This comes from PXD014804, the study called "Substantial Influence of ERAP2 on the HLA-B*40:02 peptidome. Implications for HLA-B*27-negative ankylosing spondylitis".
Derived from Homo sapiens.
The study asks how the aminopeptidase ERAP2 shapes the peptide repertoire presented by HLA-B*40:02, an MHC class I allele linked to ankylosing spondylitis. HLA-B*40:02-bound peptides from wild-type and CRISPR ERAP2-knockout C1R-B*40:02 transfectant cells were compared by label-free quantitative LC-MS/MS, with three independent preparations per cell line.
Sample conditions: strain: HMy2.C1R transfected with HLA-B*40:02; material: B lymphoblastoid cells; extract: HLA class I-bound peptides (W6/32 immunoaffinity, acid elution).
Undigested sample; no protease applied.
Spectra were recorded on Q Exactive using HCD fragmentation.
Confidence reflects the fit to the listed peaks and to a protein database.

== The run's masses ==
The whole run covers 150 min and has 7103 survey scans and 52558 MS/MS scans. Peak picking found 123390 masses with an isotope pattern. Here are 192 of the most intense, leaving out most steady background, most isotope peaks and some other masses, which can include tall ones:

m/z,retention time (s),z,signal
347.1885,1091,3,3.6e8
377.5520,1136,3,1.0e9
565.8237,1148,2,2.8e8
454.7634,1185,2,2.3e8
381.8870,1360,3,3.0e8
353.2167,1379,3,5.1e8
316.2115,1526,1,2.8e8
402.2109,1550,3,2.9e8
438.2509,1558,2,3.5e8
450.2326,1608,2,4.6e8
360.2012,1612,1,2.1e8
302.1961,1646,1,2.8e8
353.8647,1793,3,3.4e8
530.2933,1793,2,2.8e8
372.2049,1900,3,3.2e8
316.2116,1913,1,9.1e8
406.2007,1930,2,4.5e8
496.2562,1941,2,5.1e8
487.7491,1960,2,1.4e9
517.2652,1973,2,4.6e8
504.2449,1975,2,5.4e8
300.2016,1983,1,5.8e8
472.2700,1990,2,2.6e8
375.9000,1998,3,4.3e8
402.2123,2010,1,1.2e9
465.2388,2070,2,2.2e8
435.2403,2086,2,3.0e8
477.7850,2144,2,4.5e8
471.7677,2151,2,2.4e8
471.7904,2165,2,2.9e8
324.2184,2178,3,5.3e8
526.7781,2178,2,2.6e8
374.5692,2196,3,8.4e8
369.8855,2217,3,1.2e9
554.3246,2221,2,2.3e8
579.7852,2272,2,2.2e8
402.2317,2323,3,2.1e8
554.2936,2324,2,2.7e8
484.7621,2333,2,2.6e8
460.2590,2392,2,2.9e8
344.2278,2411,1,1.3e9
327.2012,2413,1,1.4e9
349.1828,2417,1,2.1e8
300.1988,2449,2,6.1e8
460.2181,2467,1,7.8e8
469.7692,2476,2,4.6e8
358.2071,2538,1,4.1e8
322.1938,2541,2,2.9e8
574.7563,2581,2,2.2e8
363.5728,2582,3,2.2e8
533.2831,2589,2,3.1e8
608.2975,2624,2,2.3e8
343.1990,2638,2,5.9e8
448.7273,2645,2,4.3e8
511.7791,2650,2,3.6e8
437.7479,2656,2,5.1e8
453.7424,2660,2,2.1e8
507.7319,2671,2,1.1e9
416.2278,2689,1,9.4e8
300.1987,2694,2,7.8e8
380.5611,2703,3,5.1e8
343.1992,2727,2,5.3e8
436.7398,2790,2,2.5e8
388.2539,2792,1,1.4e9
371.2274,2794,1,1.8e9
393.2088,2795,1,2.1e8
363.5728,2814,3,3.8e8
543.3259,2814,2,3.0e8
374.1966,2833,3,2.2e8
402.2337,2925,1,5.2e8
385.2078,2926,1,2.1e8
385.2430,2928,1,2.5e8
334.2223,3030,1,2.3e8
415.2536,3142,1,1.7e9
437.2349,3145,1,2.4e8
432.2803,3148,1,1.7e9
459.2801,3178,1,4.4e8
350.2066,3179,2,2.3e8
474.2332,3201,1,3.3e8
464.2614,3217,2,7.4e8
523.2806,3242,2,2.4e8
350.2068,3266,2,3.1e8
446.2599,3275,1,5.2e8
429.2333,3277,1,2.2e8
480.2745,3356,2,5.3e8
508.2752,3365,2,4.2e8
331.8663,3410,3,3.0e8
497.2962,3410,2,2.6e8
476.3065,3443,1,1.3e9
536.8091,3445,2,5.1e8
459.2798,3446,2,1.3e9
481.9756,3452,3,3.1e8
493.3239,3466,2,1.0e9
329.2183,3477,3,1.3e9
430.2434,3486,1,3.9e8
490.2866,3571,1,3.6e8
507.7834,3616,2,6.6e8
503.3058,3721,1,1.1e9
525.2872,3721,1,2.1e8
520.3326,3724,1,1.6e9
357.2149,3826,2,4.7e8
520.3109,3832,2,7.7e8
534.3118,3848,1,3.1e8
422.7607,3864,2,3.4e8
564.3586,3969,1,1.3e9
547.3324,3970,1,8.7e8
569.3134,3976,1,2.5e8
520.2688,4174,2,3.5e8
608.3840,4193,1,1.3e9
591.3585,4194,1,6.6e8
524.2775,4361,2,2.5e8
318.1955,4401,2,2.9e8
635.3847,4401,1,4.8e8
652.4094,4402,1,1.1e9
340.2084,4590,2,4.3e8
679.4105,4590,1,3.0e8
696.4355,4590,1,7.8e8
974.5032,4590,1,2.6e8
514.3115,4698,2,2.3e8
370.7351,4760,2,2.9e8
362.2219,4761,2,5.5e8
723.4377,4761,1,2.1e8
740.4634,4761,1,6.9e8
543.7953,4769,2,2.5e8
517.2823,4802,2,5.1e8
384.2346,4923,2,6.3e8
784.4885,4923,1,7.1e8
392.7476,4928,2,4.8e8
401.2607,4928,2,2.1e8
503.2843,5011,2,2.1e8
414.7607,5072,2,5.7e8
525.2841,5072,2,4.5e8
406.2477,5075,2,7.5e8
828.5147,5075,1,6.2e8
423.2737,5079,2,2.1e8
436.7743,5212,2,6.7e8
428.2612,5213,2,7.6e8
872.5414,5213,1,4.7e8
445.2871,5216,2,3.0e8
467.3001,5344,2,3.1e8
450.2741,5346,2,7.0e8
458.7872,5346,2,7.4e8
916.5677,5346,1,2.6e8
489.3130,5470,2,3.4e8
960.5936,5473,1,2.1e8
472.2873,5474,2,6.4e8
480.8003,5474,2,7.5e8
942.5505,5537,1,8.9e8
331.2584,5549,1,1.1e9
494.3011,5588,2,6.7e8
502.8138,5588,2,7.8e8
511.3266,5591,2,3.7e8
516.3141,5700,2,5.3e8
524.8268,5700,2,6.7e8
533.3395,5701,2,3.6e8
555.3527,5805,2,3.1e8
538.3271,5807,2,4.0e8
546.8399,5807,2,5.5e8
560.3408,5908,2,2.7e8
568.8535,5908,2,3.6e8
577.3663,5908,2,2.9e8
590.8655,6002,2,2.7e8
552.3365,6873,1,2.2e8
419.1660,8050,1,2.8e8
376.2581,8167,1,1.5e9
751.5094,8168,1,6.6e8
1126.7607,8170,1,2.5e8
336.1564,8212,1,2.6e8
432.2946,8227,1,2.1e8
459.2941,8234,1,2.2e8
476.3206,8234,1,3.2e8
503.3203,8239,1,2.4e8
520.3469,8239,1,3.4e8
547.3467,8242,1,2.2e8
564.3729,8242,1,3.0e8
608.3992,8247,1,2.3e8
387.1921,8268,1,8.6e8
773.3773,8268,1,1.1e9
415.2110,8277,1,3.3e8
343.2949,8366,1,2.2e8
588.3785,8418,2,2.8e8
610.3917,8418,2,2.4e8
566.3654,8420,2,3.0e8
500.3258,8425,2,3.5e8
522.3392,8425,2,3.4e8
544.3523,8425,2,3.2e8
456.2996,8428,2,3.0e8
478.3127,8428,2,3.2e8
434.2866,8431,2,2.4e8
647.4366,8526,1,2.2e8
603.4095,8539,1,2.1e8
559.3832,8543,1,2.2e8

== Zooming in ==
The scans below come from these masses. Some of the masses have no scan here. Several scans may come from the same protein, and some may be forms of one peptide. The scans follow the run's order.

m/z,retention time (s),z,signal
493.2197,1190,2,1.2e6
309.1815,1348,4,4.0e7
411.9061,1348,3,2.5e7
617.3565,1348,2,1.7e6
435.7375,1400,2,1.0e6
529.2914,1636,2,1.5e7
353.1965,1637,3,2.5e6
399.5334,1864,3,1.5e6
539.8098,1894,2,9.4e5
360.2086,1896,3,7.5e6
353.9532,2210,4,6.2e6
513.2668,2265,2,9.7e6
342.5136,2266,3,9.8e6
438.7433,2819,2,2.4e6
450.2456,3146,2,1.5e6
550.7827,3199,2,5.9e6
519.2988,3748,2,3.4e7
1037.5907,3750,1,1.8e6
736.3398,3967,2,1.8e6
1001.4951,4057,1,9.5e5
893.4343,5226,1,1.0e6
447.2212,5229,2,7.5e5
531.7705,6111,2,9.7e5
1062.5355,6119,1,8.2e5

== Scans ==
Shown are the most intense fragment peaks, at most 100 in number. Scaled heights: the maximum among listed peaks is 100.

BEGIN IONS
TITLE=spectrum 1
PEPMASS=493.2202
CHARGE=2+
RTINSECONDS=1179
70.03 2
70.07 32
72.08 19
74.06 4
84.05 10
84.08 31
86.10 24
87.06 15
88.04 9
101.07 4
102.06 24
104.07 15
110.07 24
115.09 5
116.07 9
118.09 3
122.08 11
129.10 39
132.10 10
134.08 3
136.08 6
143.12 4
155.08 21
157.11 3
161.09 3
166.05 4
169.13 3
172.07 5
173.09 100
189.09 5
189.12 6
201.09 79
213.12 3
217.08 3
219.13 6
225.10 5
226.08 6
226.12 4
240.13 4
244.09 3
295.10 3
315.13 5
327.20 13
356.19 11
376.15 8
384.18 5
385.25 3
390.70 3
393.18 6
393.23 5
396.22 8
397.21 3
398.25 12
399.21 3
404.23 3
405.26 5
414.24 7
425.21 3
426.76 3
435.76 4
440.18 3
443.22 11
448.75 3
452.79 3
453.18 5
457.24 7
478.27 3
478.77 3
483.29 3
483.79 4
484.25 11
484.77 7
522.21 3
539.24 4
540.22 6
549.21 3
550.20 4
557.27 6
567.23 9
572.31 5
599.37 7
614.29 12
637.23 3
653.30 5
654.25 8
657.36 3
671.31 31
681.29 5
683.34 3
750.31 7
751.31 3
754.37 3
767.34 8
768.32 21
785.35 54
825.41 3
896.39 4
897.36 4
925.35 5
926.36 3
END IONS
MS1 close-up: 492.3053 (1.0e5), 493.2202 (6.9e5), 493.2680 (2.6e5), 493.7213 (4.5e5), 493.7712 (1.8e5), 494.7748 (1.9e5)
Assignments: 132.10 -> y1+ +L, 219.13 -> y2+ +S, 356.19 -> y3+ +H, 443.22 -> y4+ +S, 557.27 -> y5+ +N, 614.29 -> y6+ +G, 671.31 -> y7+ +G, 785.35 -> y8+ +N, 393.18 -> y8++, 201.09 -> b2+ +AE, 315.13 -> b3+ +N, 425.21 -> y4-H2O+, 653.30 -> y7-H2O+, 767.34 -> y8-H2O+, 768.32 -> y8-NH3+, 384.18 -> y8-H2O++, 896.39 -> y9-H2O+, 897.36 -> y9-NH3+, 173.09 -> a2+, 172.07 -> internal NG, 225.10 -> internal SH, 226.08 -> internal EN-H2O, 244.09 -> internal EN, 84.05 -> imm E-H2O, 86.10 -> imm L/I, 87.06 -> imm N, 102.06 -> imm E, 110.07 -> imm H
Putative IDs:
#1 AENGGNSHSL (prob. 0.99)

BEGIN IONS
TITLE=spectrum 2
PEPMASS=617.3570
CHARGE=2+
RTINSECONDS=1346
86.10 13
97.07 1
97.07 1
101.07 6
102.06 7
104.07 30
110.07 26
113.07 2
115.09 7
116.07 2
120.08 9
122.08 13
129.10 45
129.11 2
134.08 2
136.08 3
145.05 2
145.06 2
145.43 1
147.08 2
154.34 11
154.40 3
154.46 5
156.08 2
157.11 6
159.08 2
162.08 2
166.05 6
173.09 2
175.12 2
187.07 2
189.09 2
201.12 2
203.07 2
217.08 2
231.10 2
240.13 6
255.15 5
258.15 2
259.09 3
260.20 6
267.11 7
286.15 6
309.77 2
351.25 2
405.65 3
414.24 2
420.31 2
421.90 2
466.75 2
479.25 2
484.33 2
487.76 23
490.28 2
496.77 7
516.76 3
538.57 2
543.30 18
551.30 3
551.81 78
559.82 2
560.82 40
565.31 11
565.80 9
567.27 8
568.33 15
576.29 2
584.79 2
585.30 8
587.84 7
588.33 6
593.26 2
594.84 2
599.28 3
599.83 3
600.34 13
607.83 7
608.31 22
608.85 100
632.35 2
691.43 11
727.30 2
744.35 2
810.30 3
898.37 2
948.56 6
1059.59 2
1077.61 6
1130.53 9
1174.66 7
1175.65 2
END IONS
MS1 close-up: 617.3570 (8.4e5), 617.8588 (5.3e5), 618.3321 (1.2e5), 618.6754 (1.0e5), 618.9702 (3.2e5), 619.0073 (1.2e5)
Assignments: 260.20 -> y2+ +KL, 691.43 -> y5+ +QFR, 948.56 -> y7+ +KE, 1077.61 -> y8+ +E, 286.15 -> b2+ +RE, 414.24 -> b3+ +K, 543.30 -> b4+ +E, 487.76 -> b7++ +QFR, 551.81 -> b8++ +K, 1059.59 -> y8-H2O+, 479.25 -> b7-NH3++, 129.11 -> a1+, 608.85 -> parent-NH3++, 86.10 -> imm L/I, 101.07 -> imm Q, 102.06 -> imm E, 120.08 -> imm F
Putative IDs:
#1 REKEQFRKL (prob. 0.98)

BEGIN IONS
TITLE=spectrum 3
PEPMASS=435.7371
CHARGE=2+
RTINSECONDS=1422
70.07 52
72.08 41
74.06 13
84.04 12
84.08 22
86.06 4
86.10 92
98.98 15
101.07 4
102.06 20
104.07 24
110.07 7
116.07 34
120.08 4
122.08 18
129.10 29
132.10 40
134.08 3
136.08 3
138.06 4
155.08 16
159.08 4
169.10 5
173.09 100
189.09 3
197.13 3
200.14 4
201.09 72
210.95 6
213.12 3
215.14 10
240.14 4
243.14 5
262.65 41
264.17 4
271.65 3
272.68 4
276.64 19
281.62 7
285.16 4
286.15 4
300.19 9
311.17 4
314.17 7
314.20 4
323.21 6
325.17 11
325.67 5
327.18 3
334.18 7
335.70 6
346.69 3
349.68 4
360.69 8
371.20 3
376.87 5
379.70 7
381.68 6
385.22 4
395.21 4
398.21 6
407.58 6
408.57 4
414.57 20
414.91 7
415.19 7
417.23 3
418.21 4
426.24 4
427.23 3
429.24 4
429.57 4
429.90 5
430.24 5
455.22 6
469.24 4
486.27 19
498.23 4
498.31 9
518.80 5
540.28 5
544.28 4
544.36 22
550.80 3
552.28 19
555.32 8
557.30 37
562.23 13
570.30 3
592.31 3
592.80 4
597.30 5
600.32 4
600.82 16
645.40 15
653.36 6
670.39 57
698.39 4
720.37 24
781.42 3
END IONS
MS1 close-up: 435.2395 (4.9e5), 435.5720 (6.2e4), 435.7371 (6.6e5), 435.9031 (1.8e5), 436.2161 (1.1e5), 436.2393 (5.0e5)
Assignments: 116.07 -> y1+ +P, 173.09 -> y2+ +G, 486.27 -> y5+ +KGQ, 557.30 -> y6+ +A, 670.39 -> y7+ +L, 335.70 -> y7++, 201.09 -> b2+ +AE, 698.39 -> b7+, 155.08 -> y2-H2O+, 469.24 -> y5-NH3+, 540.28 -> y6-NH3+, 653.36 -> y7-NH3+, 327.18 -> y7-NH3++, 781.42 -> y8-H2O+, 200.14 -> internal AK, 215.14 -> internal EL-CO, 243.14 -> internal EL, 371.20 -> internal KGQG, 70.07 -> imm P, 84.04 -> imm E-H2O, 84.08 -> imm K-NH3, 86.10 -> imm L/I, 101.07 -> imm Q, 102.06 -> imm E
Putative IDs:
#1 AELAKGQGP (prob. 0.99)
Probable co-eluting peptide: REEM[+15.9949]VTGAKRL, charge 3, m/z 435.90; its peaks: 132.10 -> y1+, 286.15 -> b2+, 415.19 -> b3+, 544.36 -> y5+, 562.23 -> b4+, 645.40 -> y6+

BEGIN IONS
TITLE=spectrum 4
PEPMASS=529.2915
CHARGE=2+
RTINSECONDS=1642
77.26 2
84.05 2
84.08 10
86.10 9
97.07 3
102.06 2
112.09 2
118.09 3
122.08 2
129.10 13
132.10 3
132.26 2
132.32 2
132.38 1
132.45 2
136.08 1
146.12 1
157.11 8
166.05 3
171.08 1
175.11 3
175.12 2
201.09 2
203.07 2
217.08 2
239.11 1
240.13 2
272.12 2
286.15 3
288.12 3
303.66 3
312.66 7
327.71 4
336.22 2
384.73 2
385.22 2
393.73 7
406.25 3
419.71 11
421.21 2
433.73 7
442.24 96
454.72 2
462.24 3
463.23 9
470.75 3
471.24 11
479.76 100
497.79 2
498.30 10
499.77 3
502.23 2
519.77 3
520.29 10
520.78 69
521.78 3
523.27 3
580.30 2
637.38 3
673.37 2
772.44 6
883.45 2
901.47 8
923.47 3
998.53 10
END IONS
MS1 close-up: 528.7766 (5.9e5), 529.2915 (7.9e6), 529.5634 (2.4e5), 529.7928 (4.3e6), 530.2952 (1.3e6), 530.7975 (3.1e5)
Assignments: 118.09 -> y1+ +V, 175.11 -> y2+ +G, 673.37 -> y6+, 772.44 -> y7+ +V, 901.47 -> y8+ +E, 286.15 -> b2+ +RE, 385.22 -> b3+ +V, 498.30 -> b4+ +I, 327.71 -> b5++ +R, 384.73 -> b6++ +N, 442.24 -> b7++ +D, 470.75 -> b8++ +G, 272.12 -> y3-H2O+, 883.45 -> y8-H2O+, 637.38 -> b5-NH3+, 433.73 -> b7-NH3++, 923.47 -> b8-NH3+, 462.24 -> b8-NH3++, 520.29 -> parent-H2O++, 520.78 -> parent-NH3++, 84.05 -> imm E-H2O, 86.10 -> imm L/I, 102.06 -> imm E, 112.09 -> imm R-NH3
Putative IDs:
#1 REVIRNDGV (prob. 0.99)

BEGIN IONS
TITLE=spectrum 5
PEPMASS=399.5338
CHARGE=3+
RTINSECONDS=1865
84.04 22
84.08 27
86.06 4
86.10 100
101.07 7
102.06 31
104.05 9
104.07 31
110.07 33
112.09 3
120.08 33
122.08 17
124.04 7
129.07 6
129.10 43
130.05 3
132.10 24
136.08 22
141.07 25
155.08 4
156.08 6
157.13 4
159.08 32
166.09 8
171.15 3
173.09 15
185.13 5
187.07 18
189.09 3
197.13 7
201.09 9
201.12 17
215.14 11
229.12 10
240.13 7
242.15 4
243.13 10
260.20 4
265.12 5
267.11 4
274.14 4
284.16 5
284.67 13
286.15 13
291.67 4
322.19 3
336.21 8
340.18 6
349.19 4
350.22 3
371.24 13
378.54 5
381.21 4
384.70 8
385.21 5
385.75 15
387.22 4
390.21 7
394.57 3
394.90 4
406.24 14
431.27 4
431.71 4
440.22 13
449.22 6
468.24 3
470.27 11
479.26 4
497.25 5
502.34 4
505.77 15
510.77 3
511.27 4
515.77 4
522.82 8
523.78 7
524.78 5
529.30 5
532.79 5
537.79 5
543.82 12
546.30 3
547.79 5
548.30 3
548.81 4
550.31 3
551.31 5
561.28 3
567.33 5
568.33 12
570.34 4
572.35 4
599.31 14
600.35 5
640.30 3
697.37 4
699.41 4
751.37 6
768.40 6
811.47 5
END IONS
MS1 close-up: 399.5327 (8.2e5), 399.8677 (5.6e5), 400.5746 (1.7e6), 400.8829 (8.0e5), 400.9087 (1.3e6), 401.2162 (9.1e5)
Assignments: 132.10 -> y1+ +L, 640.30 -> y5+, 768.40 -> y6+ +K, 384.70 -> y6++, 449.22 -> y7++ +E, 505.77 -> y8++ +L, 187.07 -> b2+ +GE, 242.15 -> y2-H2O+, 243.13 -> y2-NH3+, 751.37 -> y6-NH3+, 440.22 -> y7-H2O++, 497.25 -> y8-NH3++, 561.28 -> y9-H2O++, 159.08 -> a2+, 84.04 -> imm E-H2O, 84.08 -> imm K-NH3, 86.10 -> imm L/I, 101.07 -> imm Q, 102.06 -> imm E, 110.07 -> imm H
Putative IDs:
#1 GELEKENHQL (prob. 0.99)

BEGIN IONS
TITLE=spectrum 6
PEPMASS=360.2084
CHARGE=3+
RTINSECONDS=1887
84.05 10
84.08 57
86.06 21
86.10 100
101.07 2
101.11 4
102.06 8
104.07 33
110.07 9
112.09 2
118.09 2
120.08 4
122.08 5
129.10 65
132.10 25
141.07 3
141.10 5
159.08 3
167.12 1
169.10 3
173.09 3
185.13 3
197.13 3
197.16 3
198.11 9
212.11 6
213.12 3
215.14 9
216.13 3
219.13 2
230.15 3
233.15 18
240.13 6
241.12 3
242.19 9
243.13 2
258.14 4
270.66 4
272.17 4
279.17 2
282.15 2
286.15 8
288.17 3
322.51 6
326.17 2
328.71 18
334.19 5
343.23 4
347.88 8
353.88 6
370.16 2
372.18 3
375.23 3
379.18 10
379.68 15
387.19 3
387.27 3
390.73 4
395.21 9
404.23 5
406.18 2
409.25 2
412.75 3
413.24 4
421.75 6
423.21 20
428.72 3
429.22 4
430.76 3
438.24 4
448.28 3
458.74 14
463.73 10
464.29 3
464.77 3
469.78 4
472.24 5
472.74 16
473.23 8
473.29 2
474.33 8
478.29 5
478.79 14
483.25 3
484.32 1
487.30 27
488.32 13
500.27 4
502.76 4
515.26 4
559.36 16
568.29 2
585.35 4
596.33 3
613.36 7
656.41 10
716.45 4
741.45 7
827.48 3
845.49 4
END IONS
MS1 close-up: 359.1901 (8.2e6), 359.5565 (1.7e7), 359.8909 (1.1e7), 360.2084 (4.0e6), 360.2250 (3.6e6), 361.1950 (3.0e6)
Assignments: 132.10 -> y1+ +L, 219.13 -> y2+ +S, 375.23 -> y3+ +R, 488.32 -> y4+ +L, 559.36 -> y5+ +A, 656.41 -> y6+ +P, 328.71 -> y6++, 286.15 -> b2+ +RE, 423.21 -> b3+ +H, 212.11 -> b3++, 406.18 -> b3-NH3+, 395.21 -> a3+, 84.05 -> imm E-H2O, 86.10 -> imm L/I, 102.06 -> imm E, 110.07 -> imm H, 112.09 -> imm R-NH3
Putative IDs:
#1 REHPALRSL (prob. 0.99)

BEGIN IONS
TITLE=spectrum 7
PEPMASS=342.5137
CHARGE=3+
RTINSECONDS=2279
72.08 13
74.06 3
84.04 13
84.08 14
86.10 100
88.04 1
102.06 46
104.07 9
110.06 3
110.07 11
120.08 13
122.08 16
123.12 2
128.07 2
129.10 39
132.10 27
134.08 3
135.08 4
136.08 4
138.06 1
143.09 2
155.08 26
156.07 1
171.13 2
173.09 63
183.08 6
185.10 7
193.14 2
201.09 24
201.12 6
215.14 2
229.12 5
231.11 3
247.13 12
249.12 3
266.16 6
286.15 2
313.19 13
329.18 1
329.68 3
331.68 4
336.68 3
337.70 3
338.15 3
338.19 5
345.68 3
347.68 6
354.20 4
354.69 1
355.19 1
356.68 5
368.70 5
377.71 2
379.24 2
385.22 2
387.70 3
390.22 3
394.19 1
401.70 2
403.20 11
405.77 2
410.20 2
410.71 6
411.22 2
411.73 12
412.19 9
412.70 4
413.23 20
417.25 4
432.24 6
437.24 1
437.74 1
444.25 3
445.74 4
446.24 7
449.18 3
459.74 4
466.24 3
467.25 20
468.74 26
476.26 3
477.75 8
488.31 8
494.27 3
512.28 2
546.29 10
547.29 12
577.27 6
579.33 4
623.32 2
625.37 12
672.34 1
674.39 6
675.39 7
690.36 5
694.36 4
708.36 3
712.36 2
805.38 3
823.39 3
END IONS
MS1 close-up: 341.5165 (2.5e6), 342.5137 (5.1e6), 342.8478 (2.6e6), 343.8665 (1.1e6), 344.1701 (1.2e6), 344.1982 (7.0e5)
Assignments: 132.10 -> y1+ +L, 247.13 -> y2+ +D, 488.31 -> y4+ +KI, 625.37 -> y5+ +H, 313.19 -> y5++, 377.71 -> y6++ +E, 413.23 -> y7++ +A, 477.75 -> y8++ +E, 201.09 -> b2+ +AE, 229.12 -> y2-H2O+, 368.70 -> y6-H2O++, 468.74 -> y8-H2O++, 183.08 -> b2-H2O+, 173.09 -> a2+, 266.16 -> internal HK, 338.15 -> internal AEH, 379.24 -> internal HKI, 466.24 -> internal AEHK, 494.27 -> internal HKID, 84.04 -> imm E-H2O, 84.08 -> imm K-NH3, 86.10 -> imm L/I, 88.04 -> imm D, 102.06 -> imm E, 110.07 -> imm H
Putative IDs:
#1 AEAEHKIDL (prob. 0.99)

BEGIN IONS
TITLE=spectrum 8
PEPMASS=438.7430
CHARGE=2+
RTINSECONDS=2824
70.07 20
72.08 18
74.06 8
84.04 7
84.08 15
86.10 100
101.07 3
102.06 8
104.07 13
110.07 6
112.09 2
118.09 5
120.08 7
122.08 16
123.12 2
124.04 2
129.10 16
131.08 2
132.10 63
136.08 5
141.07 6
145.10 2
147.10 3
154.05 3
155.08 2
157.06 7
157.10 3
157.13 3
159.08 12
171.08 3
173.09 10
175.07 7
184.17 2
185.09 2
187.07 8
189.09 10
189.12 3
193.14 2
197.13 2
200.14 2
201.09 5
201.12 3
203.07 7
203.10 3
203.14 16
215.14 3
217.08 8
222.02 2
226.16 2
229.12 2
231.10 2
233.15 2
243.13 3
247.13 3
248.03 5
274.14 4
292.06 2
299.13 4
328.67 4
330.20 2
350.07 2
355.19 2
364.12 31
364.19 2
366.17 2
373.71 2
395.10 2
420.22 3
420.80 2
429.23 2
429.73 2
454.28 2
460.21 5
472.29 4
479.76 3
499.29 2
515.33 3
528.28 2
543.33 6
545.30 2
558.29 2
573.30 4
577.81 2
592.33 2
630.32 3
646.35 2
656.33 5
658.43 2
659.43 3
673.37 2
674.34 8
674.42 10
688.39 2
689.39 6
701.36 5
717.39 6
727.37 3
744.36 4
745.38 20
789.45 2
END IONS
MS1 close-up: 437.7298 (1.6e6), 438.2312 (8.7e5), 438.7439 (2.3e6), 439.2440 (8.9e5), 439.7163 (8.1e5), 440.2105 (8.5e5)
Assignments: 132.10 -> y1+ +L, 203.14 -> y2+ +A, 674.42 -> y6+, 789.45 -> y7+ +D, 203.07 -> b2+ +SD, 460.21 -> b4+ +TR, 573.30 -> b5+ +I, 674.34 -> b6+ +T, 745.38 -> b7+ +A, 656.33 -> b6-H2O+, 328.67 -> b6-H2O++, 727.37 -> b7-H2O+, 364.19 -> b7-H2O++, 175.07 -> a2+, 545.30 -> a5+, 717.39 -> a7+, 429.73 -> parent-H2O++, 472.29 -> internal TRIT, 74.06 -> imm T, 86.10 -> imm L/I, 112.09 -> imm R-NH3
Putative IDs:
#1 SDTRITAL (prob. 0.99)

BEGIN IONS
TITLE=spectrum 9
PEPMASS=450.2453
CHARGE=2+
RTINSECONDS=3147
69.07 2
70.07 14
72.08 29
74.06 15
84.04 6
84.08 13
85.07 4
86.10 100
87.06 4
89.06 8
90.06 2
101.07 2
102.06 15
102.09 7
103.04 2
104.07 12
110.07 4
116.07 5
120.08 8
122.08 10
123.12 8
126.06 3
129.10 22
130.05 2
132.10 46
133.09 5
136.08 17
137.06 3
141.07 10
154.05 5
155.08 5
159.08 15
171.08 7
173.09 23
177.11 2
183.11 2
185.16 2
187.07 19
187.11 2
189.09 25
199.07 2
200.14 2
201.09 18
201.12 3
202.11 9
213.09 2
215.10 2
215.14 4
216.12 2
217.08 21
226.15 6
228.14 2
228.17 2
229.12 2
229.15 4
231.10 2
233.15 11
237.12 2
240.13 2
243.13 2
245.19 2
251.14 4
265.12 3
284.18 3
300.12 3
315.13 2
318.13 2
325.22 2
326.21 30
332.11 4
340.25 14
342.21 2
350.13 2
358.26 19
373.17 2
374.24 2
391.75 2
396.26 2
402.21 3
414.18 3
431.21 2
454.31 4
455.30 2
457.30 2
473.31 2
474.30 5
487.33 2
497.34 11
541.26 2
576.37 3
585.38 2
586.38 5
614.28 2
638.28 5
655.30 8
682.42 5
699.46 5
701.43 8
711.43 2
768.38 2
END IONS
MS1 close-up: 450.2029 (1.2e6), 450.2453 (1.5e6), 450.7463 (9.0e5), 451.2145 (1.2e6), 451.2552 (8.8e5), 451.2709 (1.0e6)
Assignments: 132.10 -> y1+ +L, 245.19 -> y2+ +I, 373.17 -> b3+ +KED, 541.26 -> b5+ +PA, 655.30 -> b6+ +N, 240.13 -> b2-H2O+, 638.28 -> b6-NH3+, 70.07 -> imm P, 84.04 -> imm E-H2O, 84.08 -> imm K-NH3, 86.10 -> imm L/I, 87.06 -> imm N, 102.06 -> imm E
Putative IDs:
#1 KEDPANIL (prob. 0.55)

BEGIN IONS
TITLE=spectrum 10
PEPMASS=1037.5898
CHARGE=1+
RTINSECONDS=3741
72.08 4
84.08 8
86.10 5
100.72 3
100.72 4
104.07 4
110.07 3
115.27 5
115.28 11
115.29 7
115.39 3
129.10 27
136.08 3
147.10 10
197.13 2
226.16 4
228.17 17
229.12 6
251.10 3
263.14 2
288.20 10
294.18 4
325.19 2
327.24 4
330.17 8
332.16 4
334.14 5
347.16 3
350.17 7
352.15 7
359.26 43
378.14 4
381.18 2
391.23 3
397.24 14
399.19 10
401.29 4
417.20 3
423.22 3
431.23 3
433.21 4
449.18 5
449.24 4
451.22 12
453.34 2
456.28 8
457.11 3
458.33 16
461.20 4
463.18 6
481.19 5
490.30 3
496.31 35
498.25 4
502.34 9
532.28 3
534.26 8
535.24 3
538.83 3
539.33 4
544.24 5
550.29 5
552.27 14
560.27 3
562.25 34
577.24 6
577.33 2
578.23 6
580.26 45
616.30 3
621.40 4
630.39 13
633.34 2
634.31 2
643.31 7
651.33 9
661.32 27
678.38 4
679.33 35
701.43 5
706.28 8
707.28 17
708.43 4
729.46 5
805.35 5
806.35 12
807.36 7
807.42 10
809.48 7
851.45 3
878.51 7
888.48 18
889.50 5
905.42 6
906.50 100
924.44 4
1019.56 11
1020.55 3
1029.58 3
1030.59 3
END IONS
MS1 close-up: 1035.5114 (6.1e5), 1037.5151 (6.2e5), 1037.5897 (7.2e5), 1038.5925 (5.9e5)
Assignments: 359.26 -> y3+ +KVL, 458.33 -> y4+ +V, 621.40 -> y5+ +Y, 708.43 -> y6+ +S, 809.48 -> y7+ +T, 229.12 -> b2+ +VE, 330.17 -> b3+ +T, 417.20 -> b4+ +S, 580.26 -> b5+ +Y, 679.33 -> b6+ +V, 807.42 -> b7+ +K, 906.50 -> b8+ +V, 399.19 -> b4-H2O+, 562.25 -> b5-H2O+, 661.32 -> b6-H2O+, 888.48 -> b8-H2O+, 552.27 -> a5+, 651.33 -> a6+, 1020.55 -> parent-NH3+, 228.17 -> internal VK, 251.10 -> internal SY, 263.14 -> internal YV, 327.24 -> internal VKV, 332.16 -> internal SYV-H2O, 334.14 -> internal TSY-H2O, 350.17 -> internal SYV, 352.15 -> internal TSY, 391.23 -> internal YVK, 451.22 -> internal TSYV, 481.19 -> internal ETSY, 490.30 -> internal YVKV, 72.08 -> imm V, 84.08 -> imm K-NH3, 86.10 -> imm L/I, 136.08 -> imm Y
Putative IDs:
#1 VETSYVKVL (prob. 0.99)

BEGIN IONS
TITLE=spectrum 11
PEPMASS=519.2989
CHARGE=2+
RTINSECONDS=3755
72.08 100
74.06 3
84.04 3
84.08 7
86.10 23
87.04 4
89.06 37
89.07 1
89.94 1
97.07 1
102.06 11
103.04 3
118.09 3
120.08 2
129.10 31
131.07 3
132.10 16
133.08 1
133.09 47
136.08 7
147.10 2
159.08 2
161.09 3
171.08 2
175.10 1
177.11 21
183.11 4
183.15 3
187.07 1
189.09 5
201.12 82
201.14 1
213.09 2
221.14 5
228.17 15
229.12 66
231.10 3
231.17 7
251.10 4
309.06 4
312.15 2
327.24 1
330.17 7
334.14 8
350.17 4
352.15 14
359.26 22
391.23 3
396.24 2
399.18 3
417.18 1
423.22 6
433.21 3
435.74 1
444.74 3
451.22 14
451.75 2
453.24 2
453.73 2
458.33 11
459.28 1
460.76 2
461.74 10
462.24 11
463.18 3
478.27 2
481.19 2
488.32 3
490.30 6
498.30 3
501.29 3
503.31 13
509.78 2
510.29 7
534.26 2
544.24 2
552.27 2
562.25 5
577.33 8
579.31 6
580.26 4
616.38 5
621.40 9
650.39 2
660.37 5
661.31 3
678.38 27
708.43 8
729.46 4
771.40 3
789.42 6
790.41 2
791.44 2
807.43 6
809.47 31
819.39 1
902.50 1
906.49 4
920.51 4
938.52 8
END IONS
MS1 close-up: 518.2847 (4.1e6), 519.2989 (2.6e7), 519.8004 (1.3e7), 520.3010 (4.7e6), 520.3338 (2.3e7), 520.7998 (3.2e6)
The same neutral mass as scan 10, in a different charge state and at about the same time. The peaks in common include that scan's b5+, b7+, b8+, y3+, y4+, y5+, y6+ and y7+.
Assignments: 132.10 -> y1+ +L, 231.17 -> y2+ +V, 359.26 -> y3+ +K, 458.33 -> y4+ +V, 621.40 -> y5+ +Y, 708.43 -> y6+ +S, 809.47 -> y7+ +T, 938.52 -> y8+ +E, 229.12 -> b2+ +VE, 330.17 -> b3+ +T, 580.26 -> b5+ +SY, 807.43 -> b7+ +VK, 906.49 -> b8+ +V, 396.24 -> y7-H2O++, 920.51 -> y8-H2O+, 460.76 -> y8-H2O++, 312.15 -> b3-H2O+, 399.18 -> b4-H2O+, 562.25 -> b5-H2O+, 789.42 -> b7-H2O+, 444.74 -> b8-H2O++, 201.12 -> a2+, 552.27 -> a5+, 510.29 -> parent-H2O++, 161.09 -> internal TS-CO, 171.08 -> internal TS-H2O, 189.09 -> internal TS, 213.09 -> internal ET-H2O, 228.17 -> internal VK, 231.10 -> internal ET, 251.10 -> internal SY, 327.24 -> internal VKV, 334.14 -> internal TSY-H2O, 350.17 -> internal SYV, 352.15 -> internal TSY, 391.23 -> internal YVK, 451.22 -> internal TSYV, 478.27 -> internal SYVK, 481.19 -> internal ETSY, 490.30 -> internal YVKV, 72.08 -> imm V, 74.06 -> imm T, 84.04 -> imm E-H2O, 84.08 -> imm K-NH3, 86.10 -> imm L/I, 102.06 -> imm E, 136.08 -> imm Y
Putative IDs:
#1 VETSYVKVL (prob. 0.99)

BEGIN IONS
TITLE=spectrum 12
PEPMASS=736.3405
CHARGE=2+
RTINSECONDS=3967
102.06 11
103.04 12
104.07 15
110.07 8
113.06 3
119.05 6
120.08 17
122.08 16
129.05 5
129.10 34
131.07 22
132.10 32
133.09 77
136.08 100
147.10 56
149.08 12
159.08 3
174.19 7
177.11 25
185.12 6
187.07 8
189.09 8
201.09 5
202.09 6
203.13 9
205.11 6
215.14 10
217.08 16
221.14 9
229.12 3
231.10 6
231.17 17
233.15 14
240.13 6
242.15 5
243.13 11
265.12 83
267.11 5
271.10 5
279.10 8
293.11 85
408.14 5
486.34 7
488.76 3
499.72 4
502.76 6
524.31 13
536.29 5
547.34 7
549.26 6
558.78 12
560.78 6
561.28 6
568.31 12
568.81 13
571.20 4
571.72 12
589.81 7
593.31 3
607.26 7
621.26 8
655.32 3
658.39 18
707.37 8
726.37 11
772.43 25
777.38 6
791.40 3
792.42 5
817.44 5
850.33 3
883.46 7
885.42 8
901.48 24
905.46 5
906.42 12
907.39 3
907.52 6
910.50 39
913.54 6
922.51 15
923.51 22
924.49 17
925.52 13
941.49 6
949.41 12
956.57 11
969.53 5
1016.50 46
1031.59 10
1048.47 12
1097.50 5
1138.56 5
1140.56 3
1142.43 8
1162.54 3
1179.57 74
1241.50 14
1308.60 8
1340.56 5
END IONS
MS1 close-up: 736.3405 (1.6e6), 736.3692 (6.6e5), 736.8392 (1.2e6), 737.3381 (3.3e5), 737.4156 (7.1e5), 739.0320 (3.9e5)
Assignments: 132.10 -> y1+ +L, 231.17 -> y2+ +V, 486.34 -> y4+ +RV, 658.39 -> y6+ +GD, 772.43 -> y7+ +N, 901.48 -> y8+ +E, 1016.50 -> y9+ +D, 1179.57 -> y10+ +Y, 1308.60 -> y11+ +E, 293.11 -> b2+ +YE, 571.20 -> b4+ +YD, 1142.43 -> b9+, 571.72 -> b9++, 1241.50 -> b10+ +V, 621.26 -> b10++, 1340.56 -> b11+ +V, 883.46 -> y8-H2O+, 1162.54 -> y10-NH3+, 265.12 -> a2+, 279.10 -> internal YD, 408.14 -> internal EYD, 102.06 -> imm E, 136.08 -> imm Y
Putative IDs:
#1 YEYDENGDRVVL (prob. 0.99)

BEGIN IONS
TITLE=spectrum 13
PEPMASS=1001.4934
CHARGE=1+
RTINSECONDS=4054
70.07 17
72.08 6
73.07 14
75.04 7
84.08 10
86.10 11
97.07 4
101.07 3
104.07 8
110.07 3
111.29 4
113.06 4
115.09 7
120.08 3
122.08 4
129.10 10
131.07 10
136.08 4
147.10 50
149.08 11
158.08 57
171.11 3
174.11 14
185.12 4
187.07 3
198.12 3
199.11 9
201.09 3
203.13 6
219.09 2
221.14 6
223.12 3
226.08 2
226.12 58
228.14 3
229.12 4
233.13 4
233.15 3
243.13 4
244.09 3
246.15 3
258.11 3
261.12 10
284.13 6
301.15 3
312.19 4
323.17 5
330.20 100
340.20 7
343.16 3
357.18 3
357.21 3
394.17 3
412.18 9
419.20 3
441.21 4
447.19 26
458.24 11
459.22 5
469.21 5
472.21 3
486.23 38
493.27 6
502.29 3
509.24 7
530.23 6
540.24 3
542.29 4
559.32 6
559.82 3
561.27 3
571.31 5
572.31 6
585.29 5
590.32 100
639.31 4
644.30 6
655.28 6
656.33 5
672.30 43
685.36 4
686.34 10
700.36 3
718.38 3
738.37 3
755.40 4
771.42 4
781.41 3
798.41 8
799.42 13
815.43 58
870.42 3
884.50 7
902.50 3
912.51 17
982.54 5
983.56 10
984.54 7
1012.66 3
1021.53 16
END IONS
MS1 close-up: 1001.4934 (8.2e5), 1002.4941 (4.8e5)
Assignments: 233.15 -> y2+ +TL, 330.20 -> y3+ +P, 493.27 -> y4+ +Y, 590.32 -> y5+ +P, 718.38 -> y6+ +Q, 815.43 -> y7+ +P, 187.07 -> b2+ +GE, 284.13 -> b3+ +P, 412.18 -> b4+ +Q, 509.24 -> b5+ +P, 672.30 -> b6+ +Y, 312.19 -> y3-H2O+, 572.31 -> y5-H2O+, 700.36 -> y6-H2O+, 798.41 -> y7-NH3+, 394.17 -> b4-H2O+, 655.28 -> b6-NH3+, 644.30 -> a6+, 323.17 -> internal PQP, 459.22 -> internal PYPT, 486.23 -> internal PQPY, 70.07 -> imm P, 86.10 -> imm L/I, 101.07 -> imm Q, 136.08 -> imm Y
Putative IDs:
#1 GEPQPYPTL (prob. 0.99)

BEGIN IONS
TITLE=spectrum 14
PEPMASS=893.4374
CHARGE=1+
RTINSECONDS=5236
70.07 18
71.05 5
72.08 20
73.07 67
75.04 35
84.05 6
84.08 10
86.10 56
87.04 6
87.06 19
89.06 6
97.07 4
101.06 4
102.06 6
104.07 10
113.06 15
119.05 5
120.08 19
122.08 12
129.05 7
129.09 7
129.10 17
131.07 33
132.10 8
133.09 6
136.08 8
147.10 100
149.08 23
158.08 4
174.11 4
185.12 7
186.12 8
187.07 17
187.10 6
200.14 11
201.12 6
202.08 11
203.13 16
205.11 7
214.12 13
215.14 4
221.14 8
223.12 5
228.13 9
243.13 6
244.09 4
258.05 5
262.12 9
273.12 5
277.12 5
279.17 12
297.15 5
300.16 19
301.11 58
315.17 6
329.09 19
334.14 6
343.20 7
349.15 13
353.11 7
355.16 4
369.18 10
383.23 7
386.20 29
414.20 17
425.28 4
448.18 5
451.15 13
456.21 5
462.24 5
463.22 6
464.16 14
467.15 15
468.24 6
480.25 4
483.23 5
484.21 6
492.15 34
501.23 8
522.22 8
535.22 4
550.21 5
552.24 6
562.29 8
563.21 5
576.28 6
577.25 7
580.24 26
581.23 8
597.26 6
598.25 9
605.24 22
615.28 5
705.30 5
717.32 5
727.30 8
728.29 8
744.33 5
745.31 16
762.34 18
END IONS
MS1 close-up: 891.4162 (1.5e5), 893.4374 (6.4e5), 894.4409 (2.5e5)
Assignments: 132.10 -> y1+ +L, 279.17 -> y2+ +F, 480.25 -> y4+ +SN, 187.07 -> b2+ +GE, 301.11 -> b3+ +N, 414.20 -> b4+ +I, 501.23 -> b5+ +S, 615.28 -> b6+ +N, 762.34 -> b7+ +F, 462.24 -> y4-H2O+, 463.22 -> y4-NH3+, 484.21 -> b5-NH3+, 597.26 -> b6-H2O+, 598.25 -> b6-NH3+, 744.33 -> b7-H2O+, 745.31 -> b7-NH3+, 273.12 -> a3+, 386.20 -> a4+, 297.15 -> internal NIS-H2O, 315.17 -> internal NIS, 349.15 -> internal SNF, 84.05 -> imm E-H2O, 86.10 -> imm L/I, 87.06 -> imm N, 102.06 -> imm E, 120.08 -> imm F
Putative IDs:
#1 GENISNFL (prob. 0.99)

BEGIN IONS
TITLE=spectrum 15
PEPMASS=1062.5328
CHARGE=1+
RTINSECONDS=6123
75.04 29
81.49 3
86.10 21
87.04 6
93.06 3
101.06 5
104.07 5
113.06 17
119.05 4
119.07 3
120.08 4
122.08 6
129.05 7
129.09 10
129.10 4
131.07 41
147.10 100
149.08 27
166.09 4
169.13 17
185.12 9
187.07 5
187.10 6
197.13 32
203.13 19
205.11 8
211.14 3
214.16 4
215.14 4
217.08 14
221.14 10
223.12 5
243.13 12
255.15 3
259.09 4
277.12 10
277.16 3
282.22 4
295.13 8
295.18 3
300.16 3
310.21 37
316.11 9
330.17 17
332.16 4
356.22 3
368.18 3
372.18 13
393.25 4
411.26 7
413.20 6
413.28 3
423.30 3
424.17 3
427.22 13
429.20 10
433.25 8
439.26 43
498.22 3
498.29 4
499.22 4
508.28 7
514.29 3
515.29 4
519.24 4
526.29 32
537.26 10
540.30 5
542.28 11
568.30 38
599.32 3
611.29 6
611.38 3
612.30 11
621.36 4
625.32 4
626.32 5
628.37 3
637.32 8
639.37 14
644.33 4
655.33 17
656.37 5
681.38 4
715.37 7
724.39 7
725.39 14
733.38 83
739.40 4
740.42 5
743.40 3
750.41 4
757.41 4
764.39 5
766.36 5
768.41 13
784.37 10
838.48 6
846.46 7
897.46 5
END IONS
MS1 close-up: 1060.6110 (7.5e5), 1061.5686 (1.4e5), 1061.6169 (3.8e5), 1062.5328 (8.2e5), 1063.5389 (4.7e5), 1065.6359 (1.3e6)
Assignments: 166.09 -> y1+ +F, 295.13 -> y2+ +E, 424.17 -> y3+ +E, 537.26 -> y4+ +L, 733.38 -> y6+ +PV, 846.46 -> y7+ +I, 217.08 -> b2+ +SE, 330.17 -> b3+ +I, 427.22 -> b4+ +P, 526.29 -> b5+ +V, 639.37 -> b6+ +L, 768.41 -> b7+ +E, 897.46 -> b8+ +E, 277.12 -> y2-H2O+, 519.24 -> y4-H2O+, 715.37 -> y6-H2O+, 508.28 -> b5-H2O+, 621.36 -> b6-H2O+, 750.41 -> b7-H2O+, 498.29 -> a5+, 611.38 -> a6+, 740.42 -> a7+, 310.21 -> internal IPV, 372.18 -> internal LEE, 423.30 -> internal IPVL, 439.26 -> internal EIPV, 568.30 -> internal PVLEE, 86.10 -> imm L/I, 120.08 -> imm F
Putative IDs:
#1 SEIPVLEEF (prob. 0.99)

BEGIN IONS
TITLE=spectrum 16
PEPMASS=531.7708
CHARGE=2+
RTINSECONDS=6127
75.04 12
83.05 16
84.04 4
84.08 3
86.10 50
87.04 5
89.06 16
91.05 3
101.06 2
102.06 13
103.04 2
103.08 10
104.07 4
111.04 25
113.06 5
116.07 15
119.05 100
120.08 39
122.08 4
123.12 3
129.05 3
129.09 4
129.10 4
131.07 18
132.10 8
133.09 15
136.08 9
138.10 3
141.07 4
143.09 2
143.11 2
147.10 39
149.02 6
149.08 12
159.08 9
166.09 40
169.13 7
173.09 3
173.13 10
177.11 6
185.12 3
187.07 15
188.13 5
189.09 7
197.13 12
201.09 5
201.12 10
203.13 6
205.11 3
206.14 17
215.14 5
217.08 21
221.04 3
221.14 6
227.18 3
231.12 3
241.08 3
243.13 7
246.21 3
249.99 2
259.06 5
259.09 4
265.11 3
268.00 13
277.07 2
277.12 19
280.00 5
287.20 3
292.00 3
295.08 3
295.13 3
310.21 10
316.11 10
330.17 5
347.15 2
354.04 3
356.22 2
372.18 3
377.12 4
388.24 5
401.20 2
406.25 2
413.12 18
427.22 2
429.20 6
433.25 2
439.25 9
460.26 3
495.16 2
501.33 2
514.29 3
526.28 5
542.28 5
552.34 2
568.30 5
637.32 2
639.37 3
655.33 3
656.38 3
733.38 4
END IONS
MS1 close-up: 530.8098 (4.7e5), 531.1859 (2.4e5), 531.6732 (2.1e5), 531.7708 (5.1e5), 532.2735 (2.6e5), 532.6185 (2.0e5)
The same neutral mass as scan 15, in a different charge state and at about the same time. The peaks in common include that scan's b2+, b3+, b4+, b5+, b6+, y1+, y2+ and y6+.
Assignments: 166.09 -> y1+ +F, 295.13 -> y2+ +E, 733.38 -> y6+, 217.08 -> b2+ +SE, 330.17 -> b3+ +I, 427.22 -> b4+ +P, 526.28 -> b5+ +V, 639.37 -> b6+ +L, 277.12 -> y2-H2O+, 189.09 -> a2+, 310.21 -> internal IPV, 372.18 -> internal LEE, 439.25 -> internal EIPV, 568.30 -> internal PVLEE, 84.04 -> imm E-H2O, 86.10 -> imm L/I, 102.06 -> imm E, 120.08 -> imm F
Putative IDs:
#1 SEIPVLEEF (prob. 0.99)

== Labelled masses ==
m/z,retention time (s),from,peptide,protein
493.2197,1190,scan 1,AENGGNSHSL,ELP4
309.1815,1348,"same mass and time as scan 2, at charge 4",REKEQFRKL,HNRNPA2B1
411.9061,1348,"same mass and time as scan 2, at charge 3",REKEQFRKL,HNRNPA2B1
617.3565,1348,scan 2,REKEQFRKL,HNRNPA2B1
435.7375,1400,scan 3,AELAKGQGP,NDUFB7
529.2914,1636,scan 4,REVIRNDGV,USO1
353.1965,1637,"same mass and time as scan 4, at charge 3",REVIRNDGV,USO1
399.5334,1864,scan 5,GELEKENHQL,CCDC88C
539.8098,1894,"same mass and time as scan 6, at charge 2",REHPALRSL,COMTD1
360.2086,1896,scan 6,REHPALRSL,COMTD1
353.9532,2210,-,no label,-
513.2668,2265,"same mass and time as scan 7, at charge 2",AEAEHKIDL,COMTD1
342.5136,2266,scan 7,AEAEHKIDL,COMTD1
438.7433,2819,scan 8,SDTRITAL,KANSL1
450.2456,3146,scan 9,KEDPANIL (uncertain),"ELP4, if the peptide is right"
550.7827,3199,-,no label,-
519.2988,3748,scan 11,VETSYVKVL,MAGEA3 (or a close relative)
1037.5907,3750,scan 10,VETSYVKVL,MAGEA3 (or a close relative)
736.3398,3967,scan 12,YEYDENGDRVVL,MAP3K5
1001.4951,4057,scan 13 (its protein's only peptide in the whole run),GEPQPYPTL,VHL (rests on one peptide)
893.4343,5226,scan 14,GENISNFL,APOL1
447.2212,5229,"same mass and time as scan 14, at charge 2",GENISNFL,APOL1
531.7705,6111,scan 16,SEIPVLEEF,POLE
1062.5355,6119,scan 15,SEIPVLEEF,POLE

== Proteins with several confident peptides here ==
- Scans 6 and 7: 2 peptides of Catechol O-methyltransferase domain-containing protein 1 (COMTD1, Q86VU5). These scans cover residues 64-72 and 150-158 of its 262 residues.